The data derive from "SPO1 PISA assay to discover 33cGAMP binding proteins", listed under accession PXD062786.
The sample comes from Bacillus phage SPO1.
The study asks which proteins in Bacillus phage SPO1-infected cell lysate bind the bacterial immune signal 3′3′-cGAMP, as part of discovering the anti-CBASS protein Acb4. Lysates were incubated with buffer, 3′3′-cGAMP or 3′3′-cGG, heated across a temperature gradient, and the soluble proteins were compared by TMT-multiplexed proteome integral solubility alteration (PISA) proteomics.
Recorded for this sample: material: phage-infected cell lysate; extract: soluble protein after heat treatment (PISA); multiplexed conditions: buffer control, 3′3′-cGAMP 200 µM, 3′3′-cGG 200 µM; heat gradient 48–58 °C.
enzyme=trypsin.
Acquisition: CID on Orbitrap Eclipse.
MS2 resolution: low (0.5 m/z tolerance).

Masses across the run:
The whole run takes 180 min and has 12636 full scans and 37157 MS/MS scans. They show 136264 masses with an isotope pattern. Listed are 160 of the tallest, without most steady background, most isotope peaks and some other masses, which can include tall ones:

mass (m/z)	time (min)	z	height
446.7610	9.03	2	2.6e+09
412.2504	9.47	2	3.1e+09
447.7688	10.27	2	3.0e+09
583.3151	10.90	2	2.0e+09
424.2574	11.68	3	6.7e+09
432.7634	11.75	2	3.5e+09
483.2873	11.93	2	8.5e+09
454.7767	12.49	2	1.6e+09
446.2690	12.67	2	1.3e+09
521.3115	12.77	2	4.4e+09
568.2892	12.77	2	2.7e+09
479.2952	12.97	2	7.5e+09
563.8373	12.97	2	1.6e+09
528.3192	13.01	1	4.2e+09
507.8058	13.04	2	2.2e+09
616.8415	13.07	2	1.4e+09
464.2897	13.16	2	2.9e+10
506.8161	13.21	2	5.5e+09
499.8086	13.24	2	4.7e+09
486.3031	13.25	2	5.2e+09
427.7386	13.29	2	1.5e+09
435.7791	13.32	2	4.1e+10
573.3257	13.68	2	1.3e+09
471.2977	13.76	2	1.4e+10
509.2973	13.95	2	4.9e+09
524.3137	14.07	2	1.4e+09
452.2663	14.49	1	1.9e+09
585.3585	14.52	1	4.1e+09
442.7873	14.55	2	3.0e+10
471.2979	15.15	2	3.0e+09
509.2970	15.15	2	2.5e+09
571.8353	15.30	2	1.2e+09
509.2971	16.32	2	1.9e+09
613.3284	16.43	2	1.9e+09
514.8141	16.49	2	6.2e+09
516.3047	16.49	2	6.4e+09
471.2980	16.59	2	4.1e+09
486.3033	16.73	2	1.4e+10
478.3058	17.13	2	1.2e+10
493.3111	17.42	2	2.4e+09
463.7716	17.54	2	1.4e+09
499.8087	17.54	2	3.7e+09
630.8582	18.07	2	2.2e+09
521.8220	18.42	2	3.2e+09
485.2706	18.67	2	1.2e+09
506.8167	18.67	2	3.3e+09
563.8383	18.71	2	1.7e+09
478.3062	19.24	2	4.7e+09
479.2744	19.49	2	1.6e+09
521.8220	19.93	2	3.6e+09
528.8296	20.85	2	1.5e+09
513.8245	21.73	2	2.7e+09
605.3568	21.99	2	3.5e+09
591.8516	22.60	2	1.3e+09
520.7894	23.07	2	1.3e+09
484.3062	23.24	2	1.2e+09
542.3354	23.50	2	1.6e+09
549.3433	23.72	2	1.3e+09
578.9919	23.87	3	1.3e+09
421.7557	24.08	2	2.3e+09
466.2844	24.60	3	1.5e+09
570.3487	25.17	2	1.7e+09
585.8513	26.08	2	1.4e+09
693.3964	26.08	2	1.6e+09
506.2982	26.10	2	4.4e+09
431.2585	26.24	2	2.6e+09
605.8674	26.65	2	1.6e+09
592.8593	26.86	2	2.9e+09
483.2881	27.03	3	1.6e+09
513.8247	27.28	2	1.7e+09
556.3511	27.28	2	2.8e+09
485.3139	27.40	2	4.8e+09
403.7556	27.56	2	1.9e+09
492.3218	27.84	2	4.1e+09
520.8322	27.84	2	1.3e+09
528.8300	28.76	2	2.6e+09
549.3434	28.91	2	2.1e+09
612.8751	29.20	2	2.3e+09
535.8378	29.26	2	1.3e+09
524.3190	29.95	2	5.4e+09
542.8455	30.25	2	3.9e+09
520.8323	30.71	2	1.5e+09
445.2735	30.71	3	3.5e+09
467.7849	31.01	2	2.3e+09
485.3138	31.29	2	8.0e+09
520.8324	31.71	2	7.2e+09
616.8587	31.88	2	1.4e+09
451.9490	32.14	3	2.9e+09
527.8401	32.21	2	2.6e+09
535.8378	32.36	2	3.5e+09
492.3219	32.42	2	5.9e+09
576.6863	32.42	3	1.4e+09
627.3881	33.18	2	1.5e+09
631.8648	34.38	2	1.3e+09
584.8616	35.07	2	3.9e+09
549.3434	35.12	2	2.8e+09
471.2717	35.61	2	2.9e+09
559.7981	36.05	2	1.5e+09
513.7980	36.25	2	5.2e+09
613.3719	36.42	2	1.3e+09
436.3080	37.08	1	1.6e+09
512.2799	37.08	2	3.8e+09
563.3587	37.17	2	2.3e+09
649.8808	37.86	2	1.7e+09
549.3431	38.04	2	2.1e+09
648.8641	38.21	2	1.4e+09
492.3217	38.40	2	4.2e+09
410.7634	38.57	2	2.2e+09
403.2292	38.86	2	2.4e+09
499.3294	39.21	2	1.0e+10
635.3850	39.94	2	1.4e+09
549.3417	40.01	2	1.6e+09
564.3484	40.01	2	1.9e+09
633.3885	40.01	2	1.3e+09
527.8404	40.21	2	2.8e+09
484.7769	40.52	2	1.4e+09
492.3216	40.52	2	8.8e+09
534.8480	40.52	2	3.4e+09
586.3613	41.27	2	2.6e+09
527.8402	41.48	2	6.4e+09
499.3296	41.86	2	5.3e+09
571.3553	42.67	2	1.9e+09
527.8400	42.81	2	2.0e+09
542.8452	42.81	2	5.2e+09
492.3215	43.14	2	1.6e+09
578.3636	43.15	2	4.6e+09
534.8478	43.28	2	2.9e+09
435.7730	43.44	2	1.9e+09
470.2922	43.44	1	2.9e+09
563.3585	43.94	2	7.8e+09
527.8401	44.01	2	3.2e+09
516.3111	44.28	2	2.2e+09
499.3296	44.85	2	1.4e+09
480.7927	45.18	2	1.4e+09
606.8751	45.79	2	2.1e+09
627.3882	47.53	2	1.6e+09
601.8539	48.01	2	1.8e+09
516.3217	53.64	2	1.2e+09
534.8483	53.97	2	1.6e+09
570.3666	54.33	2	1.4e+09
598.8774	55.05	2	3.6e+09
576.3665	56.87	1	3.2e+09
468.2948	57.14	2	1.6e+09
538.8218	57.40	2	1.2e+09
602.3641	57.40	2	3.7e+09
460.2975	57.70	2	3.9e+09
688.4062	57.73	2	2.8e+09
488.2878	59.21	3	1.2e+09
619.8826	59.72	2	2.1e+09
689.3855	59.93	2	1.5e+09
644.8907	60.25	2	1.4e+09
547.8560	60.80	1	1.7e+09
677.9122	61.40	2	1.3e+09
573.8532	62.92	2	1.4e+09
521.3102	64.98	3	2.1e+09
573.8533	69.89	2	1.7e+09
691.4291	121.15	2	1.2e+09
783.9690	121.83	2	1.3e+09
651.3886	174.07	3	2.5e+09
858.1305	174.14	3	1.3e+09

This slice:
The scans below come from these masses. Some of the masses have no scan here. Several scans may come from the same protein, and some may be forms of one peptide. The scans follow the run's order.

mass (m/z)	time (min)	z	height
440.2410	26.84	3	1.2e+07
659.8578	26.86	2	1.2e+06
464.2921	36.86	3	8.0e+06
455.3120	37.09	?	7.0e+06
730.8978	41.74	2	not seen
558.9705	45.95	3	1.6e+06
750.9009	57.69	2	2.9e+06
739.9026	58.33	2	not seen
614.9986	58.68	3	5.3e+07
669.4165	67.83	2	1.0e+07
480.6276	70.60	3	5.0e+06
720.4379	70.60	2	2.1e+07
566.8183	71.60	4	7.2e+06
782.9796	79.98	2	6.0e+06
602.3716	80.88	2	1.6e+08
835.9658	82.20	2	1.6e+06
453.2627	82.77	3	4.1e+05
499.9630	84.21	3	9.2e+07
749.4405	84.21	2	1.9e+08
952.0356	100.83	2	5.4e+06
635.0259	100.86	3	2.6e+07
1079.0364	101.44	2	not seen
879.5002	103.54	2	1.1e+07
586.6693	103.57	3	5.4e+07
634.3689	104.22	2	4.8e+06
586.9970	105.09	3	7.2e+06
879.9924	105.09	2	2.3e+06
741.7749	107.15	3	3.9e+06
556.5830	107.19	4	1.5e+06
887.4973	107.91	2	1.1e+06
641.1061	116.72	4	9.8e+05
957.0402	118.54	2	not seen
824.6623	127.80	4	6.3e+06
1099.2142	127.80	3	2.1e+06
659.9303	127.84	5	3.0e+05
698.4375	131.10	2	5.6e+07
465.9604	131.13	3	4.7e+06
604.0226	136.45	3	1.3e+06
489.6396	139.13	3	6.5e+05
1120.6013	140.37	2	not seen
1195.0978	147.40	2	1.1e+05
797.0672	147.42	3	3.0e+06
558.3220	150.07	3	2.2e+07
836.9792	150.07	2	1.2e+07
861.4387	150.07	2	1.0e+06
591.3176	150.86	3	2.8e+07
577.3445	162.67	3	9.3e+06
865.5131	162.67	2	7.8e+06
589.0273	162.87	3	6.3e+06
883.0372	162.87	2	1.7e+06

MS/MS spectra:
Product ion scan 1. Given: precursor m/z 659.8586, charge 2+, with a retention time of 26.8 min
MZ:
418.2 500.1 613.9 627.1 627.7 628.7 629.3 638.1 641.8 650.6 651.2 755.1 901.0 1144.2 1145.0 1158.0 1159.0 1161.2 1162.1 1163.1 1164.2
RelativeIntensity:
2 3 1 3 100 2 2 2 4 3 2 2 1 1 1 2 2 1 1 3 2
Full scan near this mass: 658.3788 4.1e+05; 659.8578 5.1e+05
Putative peptide: [+304.2071]-IAHEM[+15.9949]IER [90%]
Fragment ions:
ion	m/z
b4	755.1
parent-H2O^2	650.6

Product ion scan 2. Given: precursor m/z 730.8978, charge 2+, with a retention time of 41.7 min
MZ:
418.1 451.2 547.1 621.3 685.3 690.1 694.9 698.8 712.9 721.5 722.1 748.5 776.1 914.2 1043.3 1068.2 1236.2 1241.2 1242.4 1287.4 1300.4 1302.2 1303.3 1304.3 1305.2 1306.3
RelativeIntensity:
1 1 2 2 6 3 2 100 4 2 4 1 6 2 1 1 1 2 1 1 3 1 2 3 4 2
Putative peptide: [+304.2071]-LENDSM[+15.9949]K[+304.2071] [90%]
Fragment ions:
ion	m/z
y1	451.2
y3	685.3
b1	418.1
b4	776.1

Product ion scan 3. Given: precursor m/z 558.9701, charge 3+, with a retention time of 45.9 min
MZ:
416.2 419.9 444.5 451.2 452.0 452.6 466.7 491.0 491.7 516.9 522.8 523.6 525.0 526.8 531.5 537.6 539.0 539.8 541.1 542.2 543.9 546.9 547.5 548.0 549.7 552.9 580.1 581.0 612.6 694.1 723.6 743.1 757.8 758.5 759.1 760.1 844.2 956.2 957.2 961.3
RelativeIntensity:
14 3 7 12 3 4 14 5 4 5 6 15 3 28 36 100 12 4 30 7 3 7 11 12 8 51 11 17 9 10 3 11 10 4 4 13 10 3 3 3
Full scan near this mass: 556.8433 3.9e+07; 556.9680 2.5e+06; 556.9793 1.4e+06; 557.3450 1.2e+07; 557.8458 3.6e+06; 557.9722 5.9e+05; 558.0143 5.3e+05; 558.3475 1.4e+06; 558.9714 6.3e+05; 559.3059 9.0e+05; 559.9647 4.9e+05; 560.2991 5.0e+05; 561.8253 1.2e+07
Putative peptide: [+304.2071]-M[+15.9949]EIHTYEK[+304.2071] [99%]
Fragment ions:
ion	m/z
y1	451.2
y2	580.1
y3	743.1
y4	844.2
y5^2	491.0
y6^2	547.5
b2	581.0
b3	694.1
b4^2	416.2
b5^2	466.7
b7^2 or y7^2	612.6
parent-H2O^3	552.9

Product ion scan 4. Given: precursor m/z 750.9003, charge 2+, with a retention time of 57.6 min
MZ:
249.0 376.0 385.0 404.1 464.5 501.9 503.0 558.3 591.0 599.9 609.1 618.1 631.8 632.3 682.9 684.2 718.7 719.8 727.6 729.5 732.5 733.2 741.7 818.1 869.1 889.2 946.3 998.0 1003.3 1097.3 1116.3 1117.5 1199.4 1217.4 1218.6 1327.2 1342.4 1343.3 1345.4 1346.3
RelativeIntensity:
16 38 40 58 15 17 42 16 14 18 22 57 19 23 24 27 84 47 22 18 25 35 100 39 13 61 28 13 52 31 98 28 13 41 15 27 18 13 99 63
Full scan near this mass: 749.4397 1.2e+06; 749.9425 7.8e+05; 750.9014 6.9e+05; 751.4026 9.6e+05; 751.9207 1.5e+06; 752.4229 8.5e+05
Putative peptide: [+304.2071]-VVEGEAGGITQH [99%]
Fragment ions:
ion	m/z
y3	385.0
y7	682.9
y9	869.1
y10	998.0
y11	1097.3
b1	404.1
b2	503.0
b3	632.3
b5	818.1
b6	889.2
b7	946.3
b8	1003.3
b9	1116.3
b10	1217.4
b11	1345.4
b10-H2O	1199.4
a1	376.0
parent-H2O^2	741.7
b11+i	1346.3

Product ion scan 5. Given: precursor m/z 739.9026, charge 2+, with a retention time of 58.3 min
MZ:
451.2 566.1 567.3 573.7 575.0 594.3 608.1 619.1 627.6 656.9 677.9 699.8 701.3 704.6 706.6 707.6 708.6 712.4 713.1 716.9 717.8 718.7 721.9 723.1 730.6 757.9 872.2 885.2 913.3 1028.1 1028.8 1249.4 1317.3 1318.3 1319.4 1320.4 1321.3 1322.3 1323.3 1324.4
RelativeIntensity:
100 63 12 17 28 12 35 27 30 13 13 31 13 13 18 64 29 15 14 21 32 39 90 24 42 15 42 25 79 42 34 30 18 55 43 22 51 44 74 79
Putative peptide: [+304.2071]-STTFGDDK[+304.2071] [85%]
Fragment ions:
ion	m/z
y1	451.2
y5	885.2
b3	594.3
b6	913.3
y2 or a3	566.1
parent-H2O^2	730.6

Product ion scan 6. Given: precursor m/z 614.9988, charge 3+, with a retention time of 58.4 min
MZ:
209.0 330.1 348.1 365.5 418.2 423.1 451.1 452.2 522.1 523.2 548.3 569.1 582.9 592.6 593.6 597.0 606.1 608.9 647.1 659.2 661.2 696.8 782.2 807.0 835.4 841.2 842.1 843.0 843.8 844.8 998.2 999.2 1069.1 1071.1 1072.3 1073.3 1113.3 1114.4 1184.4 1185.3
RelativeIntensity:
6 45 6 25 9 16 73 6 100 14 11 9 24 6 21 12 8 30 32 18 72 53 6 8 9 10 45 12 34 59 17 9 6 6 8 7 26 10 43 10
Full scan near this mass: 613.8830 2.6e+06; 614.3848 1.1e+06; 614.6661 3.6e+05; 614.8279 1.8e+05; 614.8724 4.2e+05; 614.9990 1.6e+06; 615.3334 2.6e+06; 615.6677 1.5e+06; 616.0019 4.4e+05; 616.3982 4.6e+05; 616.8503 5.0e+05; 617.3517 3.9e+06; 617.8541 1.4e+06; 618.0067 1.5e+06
Putative peptide: [+304.2071]-LSYNTDDAHAK[+304.2071] [99%]
Fragment ions:
ion	m/z
y1	451.1
y2	522.1
y3	659.2
y3^2	330.1
y4^2	365.5
y5^2	423.1
b1	418.2
b4	782.2
b6	998.2
b7	1113.3
b8	1184.4
b8^2	592.6
b9^2	661.2
b10^2	696.8
b7-H2O^2	548.3
parent-H2O^3	608.9
y1+i	452.2
y2+i	523.2
b6+i	999.2
b7+i	1114.4
b8+i	1185.3

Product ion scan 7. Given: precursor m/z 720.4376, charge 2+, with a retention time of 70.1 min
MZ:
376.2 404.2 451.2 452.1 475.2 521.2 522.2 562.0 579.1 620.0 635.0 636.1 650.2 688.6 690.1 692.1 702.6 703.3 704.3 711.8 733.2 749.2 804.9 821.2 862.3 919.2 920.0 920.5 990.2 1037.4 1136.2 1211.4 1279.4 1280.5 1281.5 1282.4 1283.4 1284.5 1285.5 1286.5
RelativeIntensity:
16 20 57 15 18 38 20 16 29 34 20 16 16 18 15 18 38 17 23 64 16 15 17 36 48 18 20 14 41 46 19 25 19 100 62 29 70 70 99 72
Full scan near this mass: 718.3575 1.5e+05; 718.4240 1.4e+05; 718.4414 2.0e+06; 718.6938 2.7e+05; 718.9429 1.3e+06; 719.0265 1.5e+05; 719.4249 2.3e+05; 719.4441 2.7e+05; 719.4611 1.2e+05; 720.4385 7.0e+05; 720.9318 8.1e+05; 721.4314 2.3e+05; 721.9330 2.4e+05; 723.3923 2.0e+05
Putative peptide: [+304.2071]-VASQDLAK[+304.2071] [85%]
Fragment ions:
ion	m/z
y1	451.2
b1	404.2
b2	475.2
b3	562.0
b4	690.1
y4-NH3	733.2
a1	376.2
y1+i	452.1

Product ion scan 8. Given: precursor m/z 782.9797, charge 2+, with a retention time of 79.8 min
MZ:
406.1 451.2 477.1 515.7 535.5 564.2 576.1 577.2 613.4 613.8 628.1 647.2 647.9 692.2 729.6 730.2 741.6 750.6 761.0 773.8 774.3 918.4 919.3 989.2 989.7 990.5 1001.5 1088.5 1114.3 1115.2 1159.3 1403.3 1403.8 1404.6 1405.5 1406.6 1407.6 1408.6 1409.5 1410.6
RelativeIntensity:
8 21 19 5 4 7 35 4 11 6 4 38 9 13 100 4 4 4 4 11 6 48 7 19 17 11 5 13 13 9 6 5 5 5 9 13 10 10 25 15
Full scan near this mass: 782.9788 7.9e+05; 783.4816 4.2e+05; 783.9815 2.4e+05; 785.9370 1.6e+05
Putative peptide: [+304.2071]-TAVAPEQIK[+304.2071] [99%]
Fragment ions:
ion	m/z
y1	451.2
y2	564.2
y3	692.2
y5	918.4
y6	989.2
y7	1088.5
y8	1159.3
b1	406.1
b2	477.1
b3	576.1
b4	647.2
b7	1001.5
b8	1114.3
parent-H2O^2	773.8
b3+i	577.2
y5+i	919.3
b8+i	1115.2

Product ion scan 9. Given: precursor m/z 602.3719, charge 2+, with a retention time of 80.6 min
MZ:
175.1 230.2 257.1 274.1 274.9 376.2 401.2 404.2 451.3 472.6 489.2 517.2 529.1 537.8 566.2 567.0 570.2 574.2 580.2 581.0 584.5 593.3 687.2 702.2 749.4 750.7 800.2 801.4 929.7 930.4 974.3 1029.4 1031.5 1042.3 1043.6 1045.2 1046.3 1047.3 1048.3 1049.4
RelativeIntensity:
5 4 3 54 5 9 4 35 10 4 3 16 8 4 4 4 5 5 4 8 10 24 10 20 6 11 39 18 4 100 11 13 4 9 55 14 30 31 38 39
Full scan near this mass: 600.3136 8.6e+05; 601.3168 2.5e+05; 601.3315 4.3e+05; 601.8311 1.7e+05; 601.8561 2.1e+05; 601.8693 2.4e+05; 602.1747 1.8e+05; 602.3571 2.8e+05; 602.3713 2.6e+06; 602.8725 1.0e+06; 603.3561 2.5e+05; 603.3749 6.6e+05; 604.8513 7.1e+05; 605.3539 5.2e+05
Putative peptide: [+304.2071]-VIGQVEVR [99%]
Fragment ions:
ion	m/z
y1	175.1
y2	274.1
y6	687.2
y7	800.2
b1	404.2
b2	517.2
b3	574.2
b4	702.2
b6	930.4
b7	1029.4
y2-NH3	257.1
a1	376.2
a2	489.2
parent-H2O^2	593.3

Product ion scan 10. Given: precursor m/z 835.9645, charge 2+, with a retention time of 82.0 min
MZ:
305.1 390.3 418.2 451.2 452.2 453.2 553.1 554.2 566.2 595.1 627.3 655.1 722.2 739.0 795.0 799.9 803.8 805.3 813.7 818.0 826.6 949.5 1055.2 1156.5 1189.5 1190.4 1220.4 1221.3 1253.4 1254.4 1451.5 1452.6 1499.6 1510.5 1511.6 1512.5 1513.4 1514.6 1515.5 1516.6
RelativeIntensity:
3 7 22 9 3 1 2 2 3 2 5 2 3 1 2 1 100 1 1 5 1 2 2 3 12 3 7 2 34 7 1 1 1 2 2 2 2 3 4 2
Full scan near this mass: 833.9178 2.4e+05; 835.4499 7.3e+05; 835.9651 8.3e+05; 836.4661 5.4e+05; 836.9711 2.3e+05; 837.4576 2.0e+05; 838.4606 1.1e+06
Putative peptide: [+304.2071]-IPTGM[+15.9949]EGVDK[+304.2071] [99%]
Fragment ions:
ion	m/z
y1	451.2
y2	566.2
y4	722.2
y8	1156.5
y9	1253.4
y9^2	627.3
b1	418.2
b6	949.5
b9	1220.4
b4-H2O	655.1
a1	390.3
y1+i	452.2
b9+i	1221.3
y9+i	1254.4

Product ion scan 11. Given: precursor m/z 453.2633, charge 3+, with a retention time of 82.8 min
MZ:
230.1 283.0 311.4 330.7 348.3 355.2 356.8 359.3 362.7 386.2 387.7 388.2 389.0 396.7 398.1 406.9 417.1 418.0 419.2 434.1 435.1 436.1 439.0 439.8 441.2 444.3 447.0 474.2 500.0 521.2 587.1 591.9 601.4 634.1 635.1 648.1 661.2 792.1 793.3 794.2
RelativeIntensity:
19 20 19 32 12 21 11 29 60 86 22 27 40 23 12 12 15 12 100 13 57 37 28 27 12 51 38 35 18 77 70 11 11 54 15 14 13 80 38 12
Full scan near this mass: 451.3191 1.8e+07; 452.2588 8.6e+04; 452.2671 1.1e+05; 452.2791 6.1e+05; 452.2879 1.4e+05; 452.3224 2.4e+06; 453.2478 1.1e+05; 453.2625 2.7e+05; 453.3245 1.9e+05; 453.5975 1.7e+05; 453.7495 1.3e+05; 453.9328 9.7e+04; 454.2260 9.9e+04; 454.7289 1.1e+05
Putative peptide: [+304.2071]-SEIHIDLAR [80%]
Fragment ions:
ion	m/z
y3	359.3
y4	474.2
y5	587.1
y6^2	362.7
y7^2	419.2
b2	521.2
b4^2	386.2

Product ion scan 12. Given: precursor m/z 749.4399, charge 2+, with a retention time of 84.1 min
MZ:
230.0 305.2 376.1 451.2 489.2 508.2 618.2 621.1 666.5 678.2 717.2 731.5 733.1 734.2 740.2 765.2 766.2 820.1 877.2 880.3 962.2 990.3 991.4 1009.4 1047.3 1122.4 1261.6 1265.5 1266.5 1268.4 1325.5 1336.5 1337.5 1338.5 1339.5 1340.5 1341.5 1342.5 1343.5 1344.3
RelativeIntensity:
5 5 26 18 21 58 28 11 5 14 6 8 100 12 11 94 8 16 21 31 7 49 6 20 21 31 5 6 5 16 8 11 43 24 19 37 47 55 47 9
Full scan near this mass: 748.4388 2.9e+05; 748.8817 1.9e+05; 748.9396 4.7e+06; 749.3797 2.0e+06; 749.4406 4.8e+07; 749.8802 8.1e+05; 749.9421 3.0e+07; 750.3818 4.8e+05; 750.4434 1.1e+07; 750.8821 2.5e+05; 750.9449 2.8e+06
Putative peptide: [+304.2071]-ALEDSGIGK[+304.2071] [99%]
Fragment ions:
ion	m/z
y1	451.2
y2	508.2
y3	621.1
y4	678.2
y5	765.2
y6	880.3
y7	1009.4
y8	1122.4
b1	376.1
b2	489.2
b3	618.2
b4	733.1
b5	820.1
b6	877.2
b7	990.3
b8	1047.3
a7	962.2
parent-H2O^2	740.2
b4+i	734.2
y5+i	766.2

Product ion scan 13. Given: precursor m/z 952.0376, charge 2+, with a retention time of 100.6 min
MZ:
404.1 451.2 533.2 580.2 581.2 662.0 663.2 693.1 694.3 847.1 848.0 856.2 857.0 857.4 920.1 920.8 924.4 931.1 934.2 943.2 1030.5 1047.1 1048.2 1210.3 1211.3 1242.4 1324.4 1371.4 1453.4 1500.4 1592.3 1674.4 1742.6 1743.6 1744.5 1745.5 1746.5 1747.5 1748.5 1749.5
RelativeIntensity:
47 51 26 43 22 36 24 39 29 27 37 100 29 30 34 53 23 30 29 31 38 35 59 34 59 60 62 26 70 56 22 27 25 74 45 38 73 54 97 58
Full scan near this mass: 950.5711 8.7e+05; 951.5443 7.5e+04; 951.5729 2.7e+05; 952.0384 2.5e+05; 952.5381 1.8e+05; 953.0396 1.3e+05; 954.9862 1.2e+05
Putative peptide: [+304.2071]-VEEGQTVYIEK[+304.2071] [99%]
Fragment ions:
ion	m/z
y1	451.2
y2	580.2
y3	693.1
y4	856.2
b1	404.1
b2	533.2
b3	662.0
b5	847.1
b7	1047.1
b8	1210.3
parent-H2O^2	943.2
y2+i	581.2

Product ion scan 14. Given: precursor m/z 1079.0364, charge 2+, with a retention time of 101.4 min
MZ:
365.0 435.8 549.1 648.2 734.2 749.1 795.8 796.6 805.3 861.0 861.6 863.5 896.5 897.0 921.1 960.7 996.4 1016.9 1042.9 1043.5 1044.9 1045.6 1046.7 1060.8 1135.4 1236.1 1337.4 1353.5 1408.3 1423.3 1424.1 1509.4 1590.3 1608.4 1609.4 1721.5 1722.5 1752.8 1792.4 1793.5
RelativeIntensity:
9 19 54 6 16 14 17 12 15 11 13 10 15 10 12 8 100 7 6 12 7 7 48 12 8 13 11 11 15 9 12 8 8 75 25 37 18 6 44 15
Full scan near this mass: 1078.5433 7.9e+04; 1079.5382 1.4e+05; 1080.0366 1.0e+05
Putative peptide: [+304.2071]-TNDVAGDGTTTATVLAQAM[+15.9949] [99%]
Fragment ions:
ion	m/z
y3	365.0
y4	435.8
y5	549.1
y6	648.2
y7	749.1
y9	921.1
y15	1423.3
b4	734.2
b5	805.3
b9	1135.4
b11	1337.4
b12	1408.3
b13	1509.4
b14	1608.4
b15	1721.5
b14-H2O	1590.3
b14+i	1609.4
b15+i	1722.5

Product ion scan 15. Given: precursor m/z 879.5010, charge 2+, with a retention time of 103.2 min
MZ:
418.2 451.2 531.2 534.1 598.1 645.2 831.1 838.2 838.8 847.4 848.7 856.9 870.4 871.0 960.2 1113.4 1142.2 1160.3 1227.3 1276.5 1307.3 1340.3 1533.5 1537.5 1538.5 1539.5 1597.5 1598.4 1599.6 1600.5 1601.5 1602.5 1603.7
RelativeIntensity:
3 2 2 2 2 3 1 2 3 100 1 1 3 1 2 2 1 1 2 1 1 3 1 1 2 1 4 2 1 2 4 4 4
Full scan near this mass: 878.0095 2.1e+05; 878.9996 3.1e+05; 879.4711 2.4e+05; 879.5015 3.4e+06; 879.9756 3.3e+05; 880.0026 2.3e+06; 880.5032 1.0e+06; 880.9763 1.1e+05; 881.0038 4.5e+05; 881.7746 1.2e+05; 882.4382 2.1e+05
Putative peptide: [+304.2071]-LLNGEETVM[+15.9949]K[+304.2071] [90%]
Fragment ions:
ion	m/z
y1	451.2
y2	598.1
y8	1227.3
y9	1340.3
b1	418.2
b3	645.2
b6	960.2
parent-H2O^2	870.4

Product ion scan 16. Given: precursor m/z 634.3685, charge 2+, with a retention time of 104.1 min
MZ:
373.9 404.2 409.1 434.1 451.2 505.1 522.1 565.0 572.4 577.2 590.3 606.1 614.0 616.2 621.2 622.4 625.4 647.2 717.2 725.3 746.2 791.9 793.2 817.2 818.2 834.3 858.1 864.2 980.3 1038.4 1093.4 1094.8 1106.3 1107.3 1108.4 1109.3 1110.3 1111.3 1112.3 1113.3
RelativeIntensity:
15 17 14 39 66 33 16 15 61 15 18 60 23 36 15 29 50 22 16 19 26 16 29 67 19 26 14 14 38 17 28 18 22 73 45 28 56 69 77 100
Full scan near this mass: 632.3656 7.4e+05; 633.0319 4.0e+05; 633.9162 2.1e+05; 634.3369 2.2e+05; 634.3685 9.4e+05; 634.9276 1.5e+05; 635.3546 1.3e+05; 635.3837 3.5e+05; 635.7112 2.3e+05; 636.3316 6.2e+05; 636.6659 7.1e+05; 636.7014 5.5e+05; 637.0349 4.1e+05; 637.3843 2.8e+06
Putative peptide: [+304.2071]-ENVVAYLR [99%]
Fragment ions:
ion	m/z
y3	451.2
y4	522.1
y5	621.2
y7	834.3
b1	434.1
b3	647.2
b4	746.2
b5	817.2
b6	980.3
b7	1093.4
parent-H2O^2	625.4
b5+i	818.2

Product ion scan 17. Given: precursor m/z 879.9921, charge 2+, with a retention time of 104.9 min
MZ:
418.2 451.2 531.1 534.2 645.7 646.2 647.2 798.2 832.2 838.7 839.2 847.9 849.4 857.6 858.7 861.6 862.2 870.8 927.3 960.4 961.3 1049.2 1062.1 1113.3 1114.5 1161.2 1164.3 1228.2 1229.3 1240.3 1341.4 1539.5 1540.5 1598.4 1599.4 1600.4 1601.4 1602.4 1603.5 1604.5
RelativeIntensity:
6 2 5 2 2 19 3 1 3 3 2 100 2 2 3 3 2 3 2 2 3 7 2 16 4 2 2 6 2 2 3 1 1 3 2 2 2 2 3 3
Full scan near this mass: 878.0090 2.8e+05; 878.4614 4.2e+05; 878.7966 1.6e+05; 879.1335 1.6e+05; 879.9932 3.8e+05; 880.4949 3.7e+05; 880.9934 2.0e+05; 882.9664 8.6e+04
Putative peptide: [+304.2071]-LLN[+0.9840]GEETVM[+15.9949]K[+304.2071] [95%]
Fragment ions:
ion	m/z
y1	451.2
y4	798.2
y7	1113.3
y8	1228.2
y9	1341.4
b1	418.2
b2	531.1
b3	646.2
b5	832.2
b6	961.3
parent-H2O^2	870.8
b3+i	647.2
y7+i	1114.5
y8+i	1229.3

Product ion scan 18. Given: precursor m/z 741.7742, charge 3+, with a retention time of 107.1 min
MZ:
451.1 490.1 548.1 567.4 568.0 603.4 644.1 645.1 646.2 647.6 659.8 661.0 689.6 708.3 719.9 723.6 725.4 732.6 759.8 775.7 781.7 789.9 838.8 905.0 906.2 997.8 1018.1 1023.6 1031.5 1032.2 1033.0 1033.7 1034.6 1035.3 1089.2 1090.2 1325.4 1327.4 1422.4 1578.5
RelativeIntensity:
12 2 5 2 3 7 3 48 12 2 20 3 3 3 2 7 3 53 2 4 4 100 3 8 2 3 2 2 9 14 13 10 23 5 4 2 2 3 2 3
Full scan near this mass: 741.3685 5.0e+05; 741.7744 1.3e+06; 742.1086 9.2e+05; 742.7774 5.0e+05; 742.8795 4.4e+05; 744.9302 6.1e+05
Putative peptide: [+304.2071]-NIEEDLAGK[+304.2071]PPK[+304.2071] [99%]
Fragment ions:
ion	m/z
y1	451.1
y2	548.1
y3	645.1
y6^2	603.4
y7^2	659.8
y9^2	781.7
b5	905.0
b6	1018.1
b7	1089.2
b9	1578.5
b9^2	789.9
y8-H2O^2	708.3
b3-NH3	644.1
y3+i	646.2
b7+i	1090.2

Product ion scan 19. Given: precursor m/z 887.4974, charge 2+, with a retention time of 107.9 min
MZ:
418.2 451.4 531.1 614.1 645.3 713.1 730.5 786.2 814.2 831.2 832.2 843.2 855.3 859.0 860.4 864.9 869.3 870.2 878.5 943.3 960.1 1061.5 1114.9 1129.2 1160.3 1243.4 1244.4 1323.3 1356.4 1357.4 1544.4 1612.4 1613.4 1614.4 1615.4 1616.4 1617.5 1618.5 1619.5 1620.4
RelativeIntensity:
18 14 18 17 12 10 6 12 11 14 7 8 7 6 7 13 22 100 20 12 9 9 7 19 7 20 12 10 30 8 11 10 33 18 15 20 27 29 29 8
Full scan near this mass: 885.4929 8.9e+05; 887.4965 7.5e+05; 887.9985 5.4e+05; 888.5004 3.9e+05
Against scan 15, the neutral mass is about 15.99 Da heavier. Recurring here: scan 15's b1, b3, b6 and y1. Moved by the same mass: that scan's y2 to 614.1, y8 to 1243.4, y9 to 1356.4.
Putative peptide: [+304.2071]-LLNGEETVM[+31.9898]K[+304.2071] [90%]
Fragment ions:
ion	m/z
y1	451.4
y2	614.1
y3	713.1
y4	814.2
y5	943.3
y7	1129.2
y8	1243.4
y9	1356.4
b1	418.2
b2	531.1
b3	645.3
b5	831.2
b6	960.1
b7	1061.5
b8	1160.3
b9	1323.3
parent-H2O^2	878.5
b5+i	832.2
y8+i	1244.4
y9+i	1357.4

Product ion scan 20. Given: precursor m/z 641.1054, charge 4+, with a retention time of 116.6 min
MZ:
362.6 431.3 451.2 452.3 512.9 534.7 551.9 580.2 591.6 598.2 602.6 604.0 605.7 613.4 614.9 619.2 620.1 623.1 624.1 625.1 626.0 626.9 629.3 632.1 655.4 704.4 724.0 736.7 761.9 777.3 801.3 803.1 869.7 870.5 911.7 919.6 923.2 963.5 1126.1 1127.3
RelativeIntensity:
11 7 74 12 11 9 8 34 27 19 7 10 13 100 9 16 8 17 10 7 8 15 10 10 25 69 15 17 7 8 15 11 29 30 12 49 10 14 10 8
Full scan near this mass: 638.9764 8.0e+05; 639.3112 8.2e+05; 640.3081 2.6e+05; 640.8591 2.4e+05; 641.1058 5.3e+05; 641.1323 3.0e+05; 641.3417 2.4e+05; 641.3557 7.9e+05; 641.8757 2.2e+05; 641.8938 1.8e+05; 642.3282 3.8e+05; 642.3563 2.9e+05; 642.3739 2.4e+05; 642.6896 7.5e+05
Putative peptide: [+304.2071]-GVTTVVTDPHEIANVSGEK[+304.2071] [75%]
Fragment ions:
ion	m/z
y1	451.2
y2	580.2
y4^2	362.6
y9^2	626.0
b6^2	431.3
b12^2	777.3
b14^2	869.7
b15^2	919.6
b16^2	963.5
y3-H2O	619.2
y1+i	452.3

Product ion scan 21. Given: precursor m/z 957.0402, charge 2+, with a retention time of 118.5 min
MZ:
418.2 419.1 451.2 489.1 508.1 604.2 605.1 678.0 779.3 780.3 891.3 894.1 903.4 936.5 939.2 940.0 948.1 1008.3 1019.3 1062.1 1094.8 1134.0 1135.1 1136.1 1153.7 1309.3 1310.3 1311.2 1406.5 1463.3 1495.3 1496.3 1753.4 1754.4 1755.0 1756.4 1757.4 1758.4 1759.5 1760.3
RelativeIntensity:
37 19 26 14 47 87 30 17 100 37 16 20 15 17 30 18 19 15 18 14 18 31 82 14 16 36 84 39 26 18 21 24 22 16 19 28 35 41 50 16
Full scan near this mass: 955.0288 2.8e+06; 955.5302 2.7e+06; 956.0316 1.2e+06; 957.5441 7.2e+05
Putative peptide: [+304.2071]-LADGSASLDTGLGK[+304.2071] [99%]
Fragment ions:
ion	m/z
y1	451.2
y2	508.1
y4	678.0
y5	779.3
y6	894.1
y11	1309.3
y13	1495.3
b1	418.2
b2	489.1
b3	604.2
b8	1019.3
y12-H2O	1406.5
parent-H2O^2	948.1
b3+i	605.1
y5+i	780.3
y13+i	1496.3

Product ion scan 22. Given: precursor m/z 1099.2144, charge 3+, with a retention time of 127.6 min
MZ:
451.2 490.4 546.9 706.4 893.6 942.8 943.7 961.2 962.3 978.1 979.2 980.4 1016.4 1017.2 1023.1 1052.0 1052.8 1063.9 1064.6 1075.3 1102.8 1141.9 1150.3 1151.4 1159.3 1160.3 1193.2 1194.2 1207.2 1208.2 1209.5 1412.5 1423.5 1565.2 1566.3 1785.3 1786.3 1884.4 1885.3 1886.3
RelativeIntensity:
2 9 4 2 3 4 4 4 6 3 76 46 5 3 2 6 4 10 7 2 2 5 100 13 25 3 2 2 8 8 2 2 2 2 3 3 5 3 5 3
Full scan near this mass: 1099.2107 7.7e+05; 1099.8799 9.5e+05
Putative peptide: [+304.2071]-SIGM[+15.9949]QDAAIDENGYVM[+15.9949]ATLPSNTEK[+304.2071] [90%]
Fragment ions:
ion	m/z
y1	451.2
y6^2	490.4
y7^2	546.9
y10^2	706.4
b14^2	893.6
b17^2	1052.0
b18^2	1102.8
b19^2	1159.3
b24^2	1423.5
b19-H2O^2	1150.3

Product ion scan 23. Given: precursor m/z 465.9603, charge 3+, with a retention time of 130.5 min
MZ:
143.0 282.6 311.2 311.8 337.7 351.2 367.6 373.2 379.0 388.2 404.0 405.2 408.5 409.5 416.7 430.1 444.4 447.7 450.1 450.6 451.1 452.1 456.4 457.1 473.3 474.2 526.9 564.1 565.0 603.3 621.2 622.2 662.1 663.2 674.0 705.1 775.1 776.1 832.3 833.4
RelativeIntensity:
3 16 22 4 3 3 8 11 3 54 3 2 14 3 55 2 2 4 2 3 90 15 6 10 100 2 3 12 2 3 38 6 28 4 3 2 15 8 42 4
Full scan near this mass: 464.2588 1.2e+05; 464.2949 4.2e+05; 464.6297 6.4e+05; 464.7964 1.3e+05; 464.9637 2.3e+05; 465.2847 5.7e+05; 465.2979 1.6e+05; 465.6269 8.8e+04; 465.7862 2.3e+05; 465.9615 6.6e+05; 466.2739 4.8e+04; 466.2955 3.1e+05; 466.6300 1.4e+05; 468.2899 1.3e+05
Putative peptide: [+304.2071]-DELLGLK[+304.2071] [95%]
Fragment ions:
ion	m/z
y1	451.1
y2	564.1
y2^2	282.6
y3	621.2
y3^2	311.2
y4^2	367.6
b3	662.1
b4	775.1
b4^2	388.2
b5	832.3
b5^2	416.7
b6^2	473.3
b4-H2O^2	379.0
y1+i	452.1
y2+i	565.0
y3+i	622.2
b3+i	663.2
b4+i	776.1
b5+i	833.4

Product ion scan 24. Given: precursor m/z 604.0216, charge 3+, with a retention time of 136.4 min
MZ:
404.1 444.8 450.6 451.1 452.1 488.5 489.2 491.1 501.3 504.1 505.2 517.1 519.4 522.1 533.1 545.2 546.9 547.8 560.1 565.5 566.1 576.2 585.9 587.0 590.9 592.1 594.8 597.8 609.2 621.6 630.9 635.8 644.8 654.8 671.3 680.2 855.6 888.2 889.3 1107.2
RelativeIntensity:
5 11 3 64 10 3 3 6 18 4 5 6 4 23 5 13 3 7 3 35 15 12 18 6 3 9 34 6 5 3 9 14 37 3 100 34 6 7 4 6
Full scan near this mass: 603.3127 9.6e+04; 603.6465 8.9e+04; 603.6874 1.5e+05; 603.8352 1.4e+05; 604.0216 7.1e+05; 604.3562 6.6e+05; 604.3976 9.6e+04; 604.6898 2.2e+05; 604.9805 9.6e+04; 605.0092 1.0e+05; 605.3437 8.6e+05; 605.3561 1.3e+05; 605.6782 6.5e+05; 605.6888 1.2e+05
Putative peptide: [+304.2071]-GIAQDVLEASAK[+304.2071] [90%]
Fragment ions:
ion	m/z
y1	451.1
y2	522.1
y3	609.2
y4	680.2
b6	888.2
b6^2	444.8
b7^2	501.3
b8^2	565.5
b10^2	644.8
y2-H2O	504.1
y2-NH3	505.2
b10-H2O^2	635.8
b11-H2O^2	671.3
y3-NH3 or b9-H2O^2	592.1
y1+i	452.1
b6+i	889.3

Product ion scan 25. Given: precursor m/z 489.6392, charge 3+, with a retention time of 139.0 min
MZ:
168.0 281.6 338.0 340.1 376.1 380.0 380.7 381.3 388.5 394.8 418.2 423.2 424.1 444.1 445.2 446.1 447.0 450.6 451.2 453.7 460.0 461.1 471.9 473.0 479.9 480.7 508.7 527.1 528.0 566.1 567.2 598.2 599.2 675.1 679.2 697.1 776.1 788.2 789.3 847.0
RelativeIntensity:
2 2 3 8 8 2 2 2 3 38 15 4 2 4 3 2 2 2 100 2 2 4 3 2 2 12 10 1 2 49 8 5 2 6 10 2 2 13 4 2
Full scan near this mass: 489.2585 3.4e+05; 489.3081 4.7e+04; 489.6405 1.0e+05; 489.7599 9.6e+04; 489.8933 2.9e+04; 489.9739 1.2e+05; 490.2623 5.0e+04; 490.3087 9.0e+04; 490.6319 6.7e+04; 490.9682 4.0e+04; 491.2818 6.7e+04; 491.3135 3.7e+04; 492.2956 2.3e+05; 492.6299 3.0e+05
Putative peptide: [+304.2071]-LQEIVEK[+304.2071] [95%]
Fragment ions:
ion	m/z
y1	451.2
y3	679.2
y3^2	340.1
y5^2	461.1
b1	418.2
b3	675.1
b4	788.2
b4^2	394.8
b5^2	444.1
b6^2	508.7
b4+i	789.3

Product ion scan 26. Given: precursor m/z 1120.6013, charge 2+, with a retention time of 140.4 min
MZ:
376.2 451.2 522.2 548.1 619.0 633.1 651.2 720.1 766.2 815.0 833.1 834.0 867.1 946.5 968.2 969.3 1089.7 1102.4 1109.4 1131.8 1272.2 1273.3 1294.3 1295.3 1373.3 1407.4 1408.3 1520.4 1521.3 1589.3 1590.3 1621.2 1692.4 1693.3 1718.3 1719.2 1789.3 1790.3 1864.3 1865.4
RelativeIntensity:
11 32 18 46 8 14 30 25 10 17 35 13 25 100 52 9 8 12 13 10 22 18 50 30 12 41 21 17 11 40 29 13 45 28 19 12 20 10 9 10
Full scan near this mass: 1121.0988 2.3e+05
Putative peptide: [+304.2071]-AGDATLLYYTTDEAK[+304.2071] [99%]
Fragment ions:
ion	m/z
y1	451.2
y2	522.2
y3	651.2
y4	766.2
y5	867.1
y6	968.2
y8	1294.3
y9	1407.4
y10	1520.4
b1	376.2
b3	548.1
b4	619.0
b5	720.1
b6	833.1
b7	946.5
b8	1109.4
b9	1272.2
b10	1373.3
b12	1589.3
b13	1718.3
y3-H2O	633.1
b6+i	834.0
y6+i	969.3
b9+i	1273.3
y8+i	1295.3
y9+i	1408.3
y10+i	1521.3
b12+i	1590.3
b13+i	1719.2

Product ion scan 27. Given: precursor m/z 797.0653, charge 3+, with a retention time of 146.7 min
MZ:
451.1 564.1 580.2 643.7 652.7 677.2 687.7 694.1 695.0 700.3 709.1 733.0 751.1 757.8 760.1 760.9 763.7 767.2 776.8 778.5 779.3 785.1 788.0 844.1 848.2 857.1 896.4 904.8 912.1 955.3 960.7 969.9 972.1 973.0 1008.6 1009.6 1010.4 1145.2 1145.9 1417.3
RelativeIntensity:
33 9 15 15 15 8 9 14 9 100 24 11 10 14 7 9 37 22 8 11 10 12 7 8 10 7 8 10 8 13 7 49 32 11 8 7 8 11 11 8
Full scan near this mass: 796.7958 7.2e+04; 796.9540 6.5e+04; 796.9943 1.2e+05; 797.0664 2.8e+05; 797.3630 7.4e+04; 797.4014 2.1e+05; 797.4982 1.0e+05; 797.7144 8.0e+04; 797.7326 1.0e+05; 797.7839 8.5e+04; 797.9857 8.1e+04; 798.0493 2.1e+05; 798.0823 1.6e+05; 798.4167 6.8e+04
Putative peptide: [+304.2071]-VFFDDQM[+15.9949]TIDYNEK[+304.2071] [90%]
Fragment ions:
ion	m/z
y1	451.1
y2	580.2
y3	694.1
y4	857.1
y5	972.1
b8^2	652.7
b9	1417.3
b9^2	709.1
b10^2	767.2
b11^2	848.2
b13^2	969.9
y3-NH3	677.2
y5-NH3	955.3
b8-H2O^2	643.7
b9-H2O^2	700.3
b10-H2O^2	757.8
b12-H2O^2	896.4
b13-H2O^2	960.7
y5+i	973.0

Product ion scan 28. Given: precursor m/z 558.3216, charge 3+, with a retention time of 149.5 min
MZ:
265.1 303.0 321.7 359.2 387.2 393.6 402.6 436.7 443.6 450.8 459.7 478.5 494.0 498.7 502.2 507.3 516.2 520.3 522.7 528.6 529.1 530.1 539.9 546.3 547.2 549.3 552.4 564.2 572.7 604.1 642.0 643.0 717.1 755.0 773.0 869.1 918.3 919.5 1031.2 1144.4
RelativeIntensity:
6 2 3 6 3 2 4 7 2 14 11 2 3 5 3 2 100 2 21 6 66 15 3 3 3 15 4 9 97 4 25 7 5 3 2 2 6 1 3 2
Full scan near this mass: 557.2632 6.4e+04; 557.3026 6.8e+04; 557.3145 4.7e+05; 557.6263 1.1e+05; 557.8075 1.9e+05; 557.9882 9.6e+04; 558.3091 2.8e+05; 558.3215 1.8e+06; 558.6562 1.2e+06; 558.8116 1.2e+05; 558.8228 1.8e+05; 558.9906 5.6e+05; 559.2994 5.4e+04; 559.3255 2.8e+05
Putative peptide: [+304.2071]-GIEISNLLPEQR [99%]
Fragment ions:
ion	m/z
y2	303.0
y4	529.1
y4^2	265.1
y5	642.0
y5^2	321.7
y6	755.0
y7	869.1
b3	604.1
b4	717.1
b6	918.3
b6^2	459.7
b7	1031.2
b7^2	516.2
b8	1144.4
b8^2	572.7
b6-H2O^2	450.8
b8-H2O^2 or b8-NH3^2	564.2
y4+i	530.1
y5+i	643.0

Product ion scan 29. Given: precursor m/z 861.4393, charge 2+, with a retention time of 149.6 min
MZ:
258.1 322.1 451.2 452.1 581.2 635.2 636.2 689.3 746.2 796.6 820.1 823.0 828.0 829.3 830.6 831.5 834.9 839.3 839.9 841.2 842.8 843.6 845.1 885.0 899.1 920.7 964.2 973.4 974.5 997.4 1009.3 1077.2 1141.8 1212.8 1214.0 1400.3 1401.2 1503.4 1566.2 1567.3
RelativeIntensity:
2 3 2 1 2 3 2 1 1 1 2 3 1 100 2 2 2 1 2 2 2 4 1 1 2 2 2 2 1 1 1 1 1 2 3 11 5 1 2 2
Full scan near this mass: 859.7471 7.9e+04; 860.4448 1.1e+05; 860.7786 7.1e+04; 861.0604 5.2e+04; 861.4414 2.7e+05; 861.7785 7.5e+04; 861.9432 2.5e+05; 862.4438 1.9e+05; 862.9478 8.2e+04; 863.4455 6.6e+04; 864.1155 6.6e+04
Putative peptide: [+304.2071]-FELESVYLDM[+15.9949]R [40%]
Fragment ions:
ion	m/z
y2	322.1
b4	823.0
b9	1400.3
b9+i	1401.2

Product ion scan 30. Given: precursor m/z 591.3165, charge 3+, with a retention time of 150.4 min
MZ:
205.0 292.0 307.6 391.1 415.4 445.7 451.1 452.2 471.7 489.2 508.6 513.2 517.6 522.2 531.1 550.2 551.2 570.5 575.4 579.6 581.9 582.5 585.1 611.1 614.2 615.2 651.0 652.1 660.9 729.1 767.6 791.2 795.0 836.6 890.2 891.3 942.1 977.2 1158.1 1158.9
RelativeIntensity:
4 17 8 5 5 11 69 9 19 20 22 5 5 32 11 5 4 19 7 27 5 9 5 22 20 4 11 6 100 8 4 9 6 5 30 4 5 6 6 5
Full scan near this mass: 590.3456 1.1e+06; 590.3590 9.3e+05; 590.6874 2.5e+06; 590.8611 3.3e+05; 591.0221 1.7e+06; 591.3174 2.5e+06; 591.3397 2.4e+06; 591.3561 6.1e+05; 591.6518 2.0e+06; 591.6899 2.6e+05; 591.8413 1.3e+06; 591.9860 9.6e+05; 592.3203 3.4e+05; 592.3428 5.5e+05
Putative peptide: [+304.2071]-FVEDFTDYK[+304.2071] [99%]
Fragment ions:
ion	m/z
y1	451.1
y2	614.2
y2^2	307.6
y3	729.1
y4^2	415.4
y5	977.2
y5^2	489.2
y7^2	611.1
b4	795.0
b5	942.1
b5^2	471.7
b6^2	522.2
b7	1158.1
b7^2	579.6
b6-H2O^2	513.2
b7-H2O^2	570.5
y8^2 or b8^2	660.9
parent-H2O^3	585.1
y1+i	452.2
y2+i	615.2

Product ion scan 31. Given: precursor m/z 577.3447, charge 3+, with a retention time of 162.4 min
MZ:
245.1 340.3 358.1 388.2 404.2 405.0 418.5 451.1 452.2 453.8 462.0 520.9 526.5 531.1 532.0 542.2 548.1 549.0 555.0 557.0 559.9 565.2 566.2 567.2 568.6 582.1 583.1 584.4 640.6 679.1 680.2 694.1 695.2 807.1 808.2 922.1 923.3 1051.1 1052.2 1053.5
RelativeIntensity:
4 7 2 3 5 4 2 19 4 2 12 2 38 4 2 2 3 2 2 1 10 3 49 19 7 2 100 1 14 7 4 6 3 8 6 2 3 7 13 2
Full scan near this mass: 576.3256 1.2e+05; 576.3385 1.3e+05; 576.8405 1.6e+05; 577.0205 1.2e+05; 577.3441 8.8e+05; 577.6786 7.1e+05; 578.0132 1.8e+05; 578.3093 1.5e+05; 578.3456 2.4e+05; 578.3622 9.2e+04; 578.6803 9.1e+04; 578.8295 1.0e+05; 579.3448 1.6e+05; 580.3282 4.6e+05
Putative peptide: [+304.2071]-IIYIDEIDK[+304.2071] [99%]
Fragment ions:
ion	m/z
y1	451.1
y2	566.2
y3	679.1
y5	923.3
b2	531.1
b3	694.1
b4	807.1
b6	1051.1
b6^2	526.5
b7^2	583.1
b8^2	640.6
y2-H2O	548.1
y5^2 or b5^2	462.0
y1+i	452.2
b2+i	532.0
y2+i	567.2
y3+i	680.2
b3+i	695.2

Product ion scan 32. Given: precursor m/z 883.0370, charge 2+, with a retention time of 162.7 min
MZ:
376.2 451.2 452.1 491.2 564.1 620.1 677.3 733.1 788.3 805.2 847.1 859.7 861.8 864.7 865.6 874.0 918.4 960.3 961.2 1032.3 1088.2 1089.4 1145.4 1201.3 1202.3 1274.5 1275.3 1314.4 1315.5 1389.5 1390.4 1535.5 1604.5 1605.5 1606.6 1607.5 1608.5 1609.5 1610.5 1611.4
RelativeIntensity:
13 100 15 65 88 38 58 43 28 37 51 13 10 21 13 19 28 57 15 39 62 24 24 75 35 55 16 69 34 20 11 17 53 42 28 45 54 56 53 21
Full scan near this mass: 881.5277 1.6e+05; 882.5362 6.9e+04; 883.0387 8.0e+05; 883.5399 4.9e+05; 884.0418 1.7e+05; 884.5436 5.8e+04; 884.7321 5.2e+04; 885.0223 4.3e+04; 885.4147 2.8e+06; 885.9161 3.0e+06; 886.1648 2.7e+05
Putative peptide: [+304.2071]-ADELNLQILK[+304.2071] [99%]
Fragment ions:
ion	m/z
y1	451.2
y2	564.1
y3	677.3
y4	805.2
y5	918.4
y6	1032.3
y7	1145.4
y8	1274.5
y9	1389.5
b1	376.2
b2	491.2
b3	620.1
b4	733.1
b5	847.1
b6	960.3
b7	1088.2
b8	1201.3
b9	1314.4
y4-NH3	788.3
parent-H2O^2	874.0
y1+i	452.1
b6+i	961.2
b7+i	1089.4
b8+i	1202.3
y8+i	1275.3
b9+i	1315.5
y9+i	1390.4

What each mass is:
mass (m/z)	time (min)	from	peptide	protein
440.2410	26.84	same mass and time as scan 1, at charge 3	[+304.2071]-IAHEM[+15.9949]IER	-
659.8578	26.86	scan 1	[+304.2071]-IAHEM[+15.9949]IER	-
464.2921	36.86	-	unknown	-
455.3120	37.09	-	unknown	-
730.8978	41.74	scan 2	[+304.2071]-LENDSM[+15.9949]K[+304.2071]	-
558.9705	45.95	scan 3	[+304.2071]-M[+15.9949]EIHTYEK[+304.2071]	-
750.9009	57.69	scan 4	[+304.2071]-VVEGEAGGITQH	-
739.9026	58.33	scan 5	[+304.2071]-STTFGDDK[+304.2071]	-
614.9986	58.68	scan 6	[+304.2071]-LSYNTDDAHAK[+304.2071]	-
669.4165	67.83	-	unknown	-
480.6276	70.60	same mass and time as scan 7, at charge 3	[+304.2071]-VASQDLAK[+304.2071]	-
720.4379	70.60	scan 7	[+304.2071]-VASQDLAK[+304.2071]	-
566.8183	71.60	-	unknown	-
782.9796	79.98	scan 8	[+304.2071]-TAVAPEQIK[+304.2071]	-
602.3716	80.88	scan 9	[+304.2071]-VIGQVEVR	-
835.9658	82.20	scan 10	[+304.2071]-IPTGM[+15.9949]EGVDK[+304.2071]	Gp21.1 (B6V2S0)
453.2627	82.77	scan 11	[+304.2071]-SEIHIDLAR (uncertain)	Gp21.1 (B6V2S0), if the peptide is right
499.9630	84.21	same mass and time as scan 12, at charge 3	[+304.2071]-ALEDSGIGK[+304.2071]	-
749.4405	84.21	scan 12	[+304.2071]-ALEDSGIGK[+304.2071]	-
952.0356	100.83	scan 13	[+304.2071]-VEEGQTVYIEK[+304.2071]	-
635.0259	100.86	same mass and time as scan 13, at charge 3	[+304.2071]-VEEGQTVYIEK[+304.2071]	-
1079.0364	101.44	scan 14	[+304.2071]-TNDVAGDGTTTATVLAQAM[+15.9949]	-
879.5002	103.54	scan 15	[+304.2071]-LLNGEETVM[+15.9949]K[+304.2071]	-
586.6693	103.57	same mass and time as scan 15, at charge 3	[+304.2071]-LLNGEETVM[+15.9949]K[+304.2071]	-
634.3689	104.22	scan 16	[+304.2071]-ENVVAYLR	-
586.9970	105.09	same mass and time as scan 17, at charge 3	[+304.2071]-LLN[+0.9840]GEETVM[+15.9949]K[+304.2071]	-
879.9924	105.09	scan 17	[+304.2071]-LLN[+0.9840]GEETVM[+15.9949]K[+304.2071]	-
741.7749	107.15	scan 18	[+304.2071]-NIEEDLAGK[+304.2071]PPK[+304.2071]	-
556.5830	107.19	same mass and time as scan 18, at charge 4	[+304.2071]-NIEEDLAGK[+304.2071]PPK[+304.2071]	-
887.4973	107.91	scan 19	[+304.2071]-LLNGEETVM[+31.9898]K[+304.2071]	-
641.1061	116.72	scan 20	[+304.2071]-GVTTVVTDPHEIANVSGEK[+304.2071] (uncertain)	-
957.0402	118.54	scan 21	[+304.2071]-LADGSASLDTGLGK[+304.2071]	-
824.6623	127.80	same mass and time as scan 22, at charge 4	[+304.2071]-SIGM[+15.9949]QDAAIDENGYVM[+15.9949]ATLPSNTEK[+304.2071]	-
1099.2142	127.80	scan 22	[+304.2071]-SIGM[+15.9949]QDAAIDENGYVM[+15.9949]ATLPSNTEK[+304.2071]	-
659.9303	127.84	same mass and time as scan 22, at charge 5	[+304.2071]-SIGM[+15.9949]QDAAIDENGYVM[+15.9949]ATLPSNTEK[+304.2071]	-
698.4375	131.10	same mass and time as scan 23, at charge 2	[+304.2071]-DELLGLK[+304.2071]	-
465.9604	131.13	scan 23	[+304.2071]-DELLGLK[+304.2071]	-
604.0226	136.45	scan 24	[+304.2071]-GIAQDVLEASAK[+304.2071]	-
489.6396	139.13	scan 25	[+304.2071]-LQEIVEK[+304.2071]	-
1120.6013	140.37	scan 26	[+304.2071]-AGDATLLYYTTDEAK[+304.2071]	-
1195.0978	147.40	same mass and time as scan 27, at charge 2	[+304.2071]-VFFDDQM[+15.9949]TIDYNEK[+304.2071]	-
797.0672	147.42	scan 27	[+304.2071]-VFFDDQM[+15.9949]TIDYNEK[+304.2071]	-
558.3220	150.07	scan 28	[+304.2071]-GIEISNLLPEQR	-
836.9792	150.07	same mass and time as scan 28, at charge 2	[+304.2071]-GIEISNLLPEQR	-
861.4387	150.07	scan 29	[+304.2071]-FELESVYLDM[+15.9949]R (only a guess)	Gp21.1 (B6V2S0), if the peptide is right
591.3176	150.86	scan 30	[+304.2071]-FVEDFTDYK[+304.2071]	-
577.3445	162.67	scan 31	[+304.2071]-IIYIDEIDK[+304.2071]	-
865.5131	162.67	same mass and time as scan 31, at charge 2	[+304.2071]-IIYIDEIDK[+304.2071]	-
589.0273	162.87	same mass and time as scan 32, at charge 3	[+304.2071]-ADELNLQILK[+304.2071]	-
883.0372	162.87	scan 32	[+304.2071]-ADELNLQILK[+304.2071]	-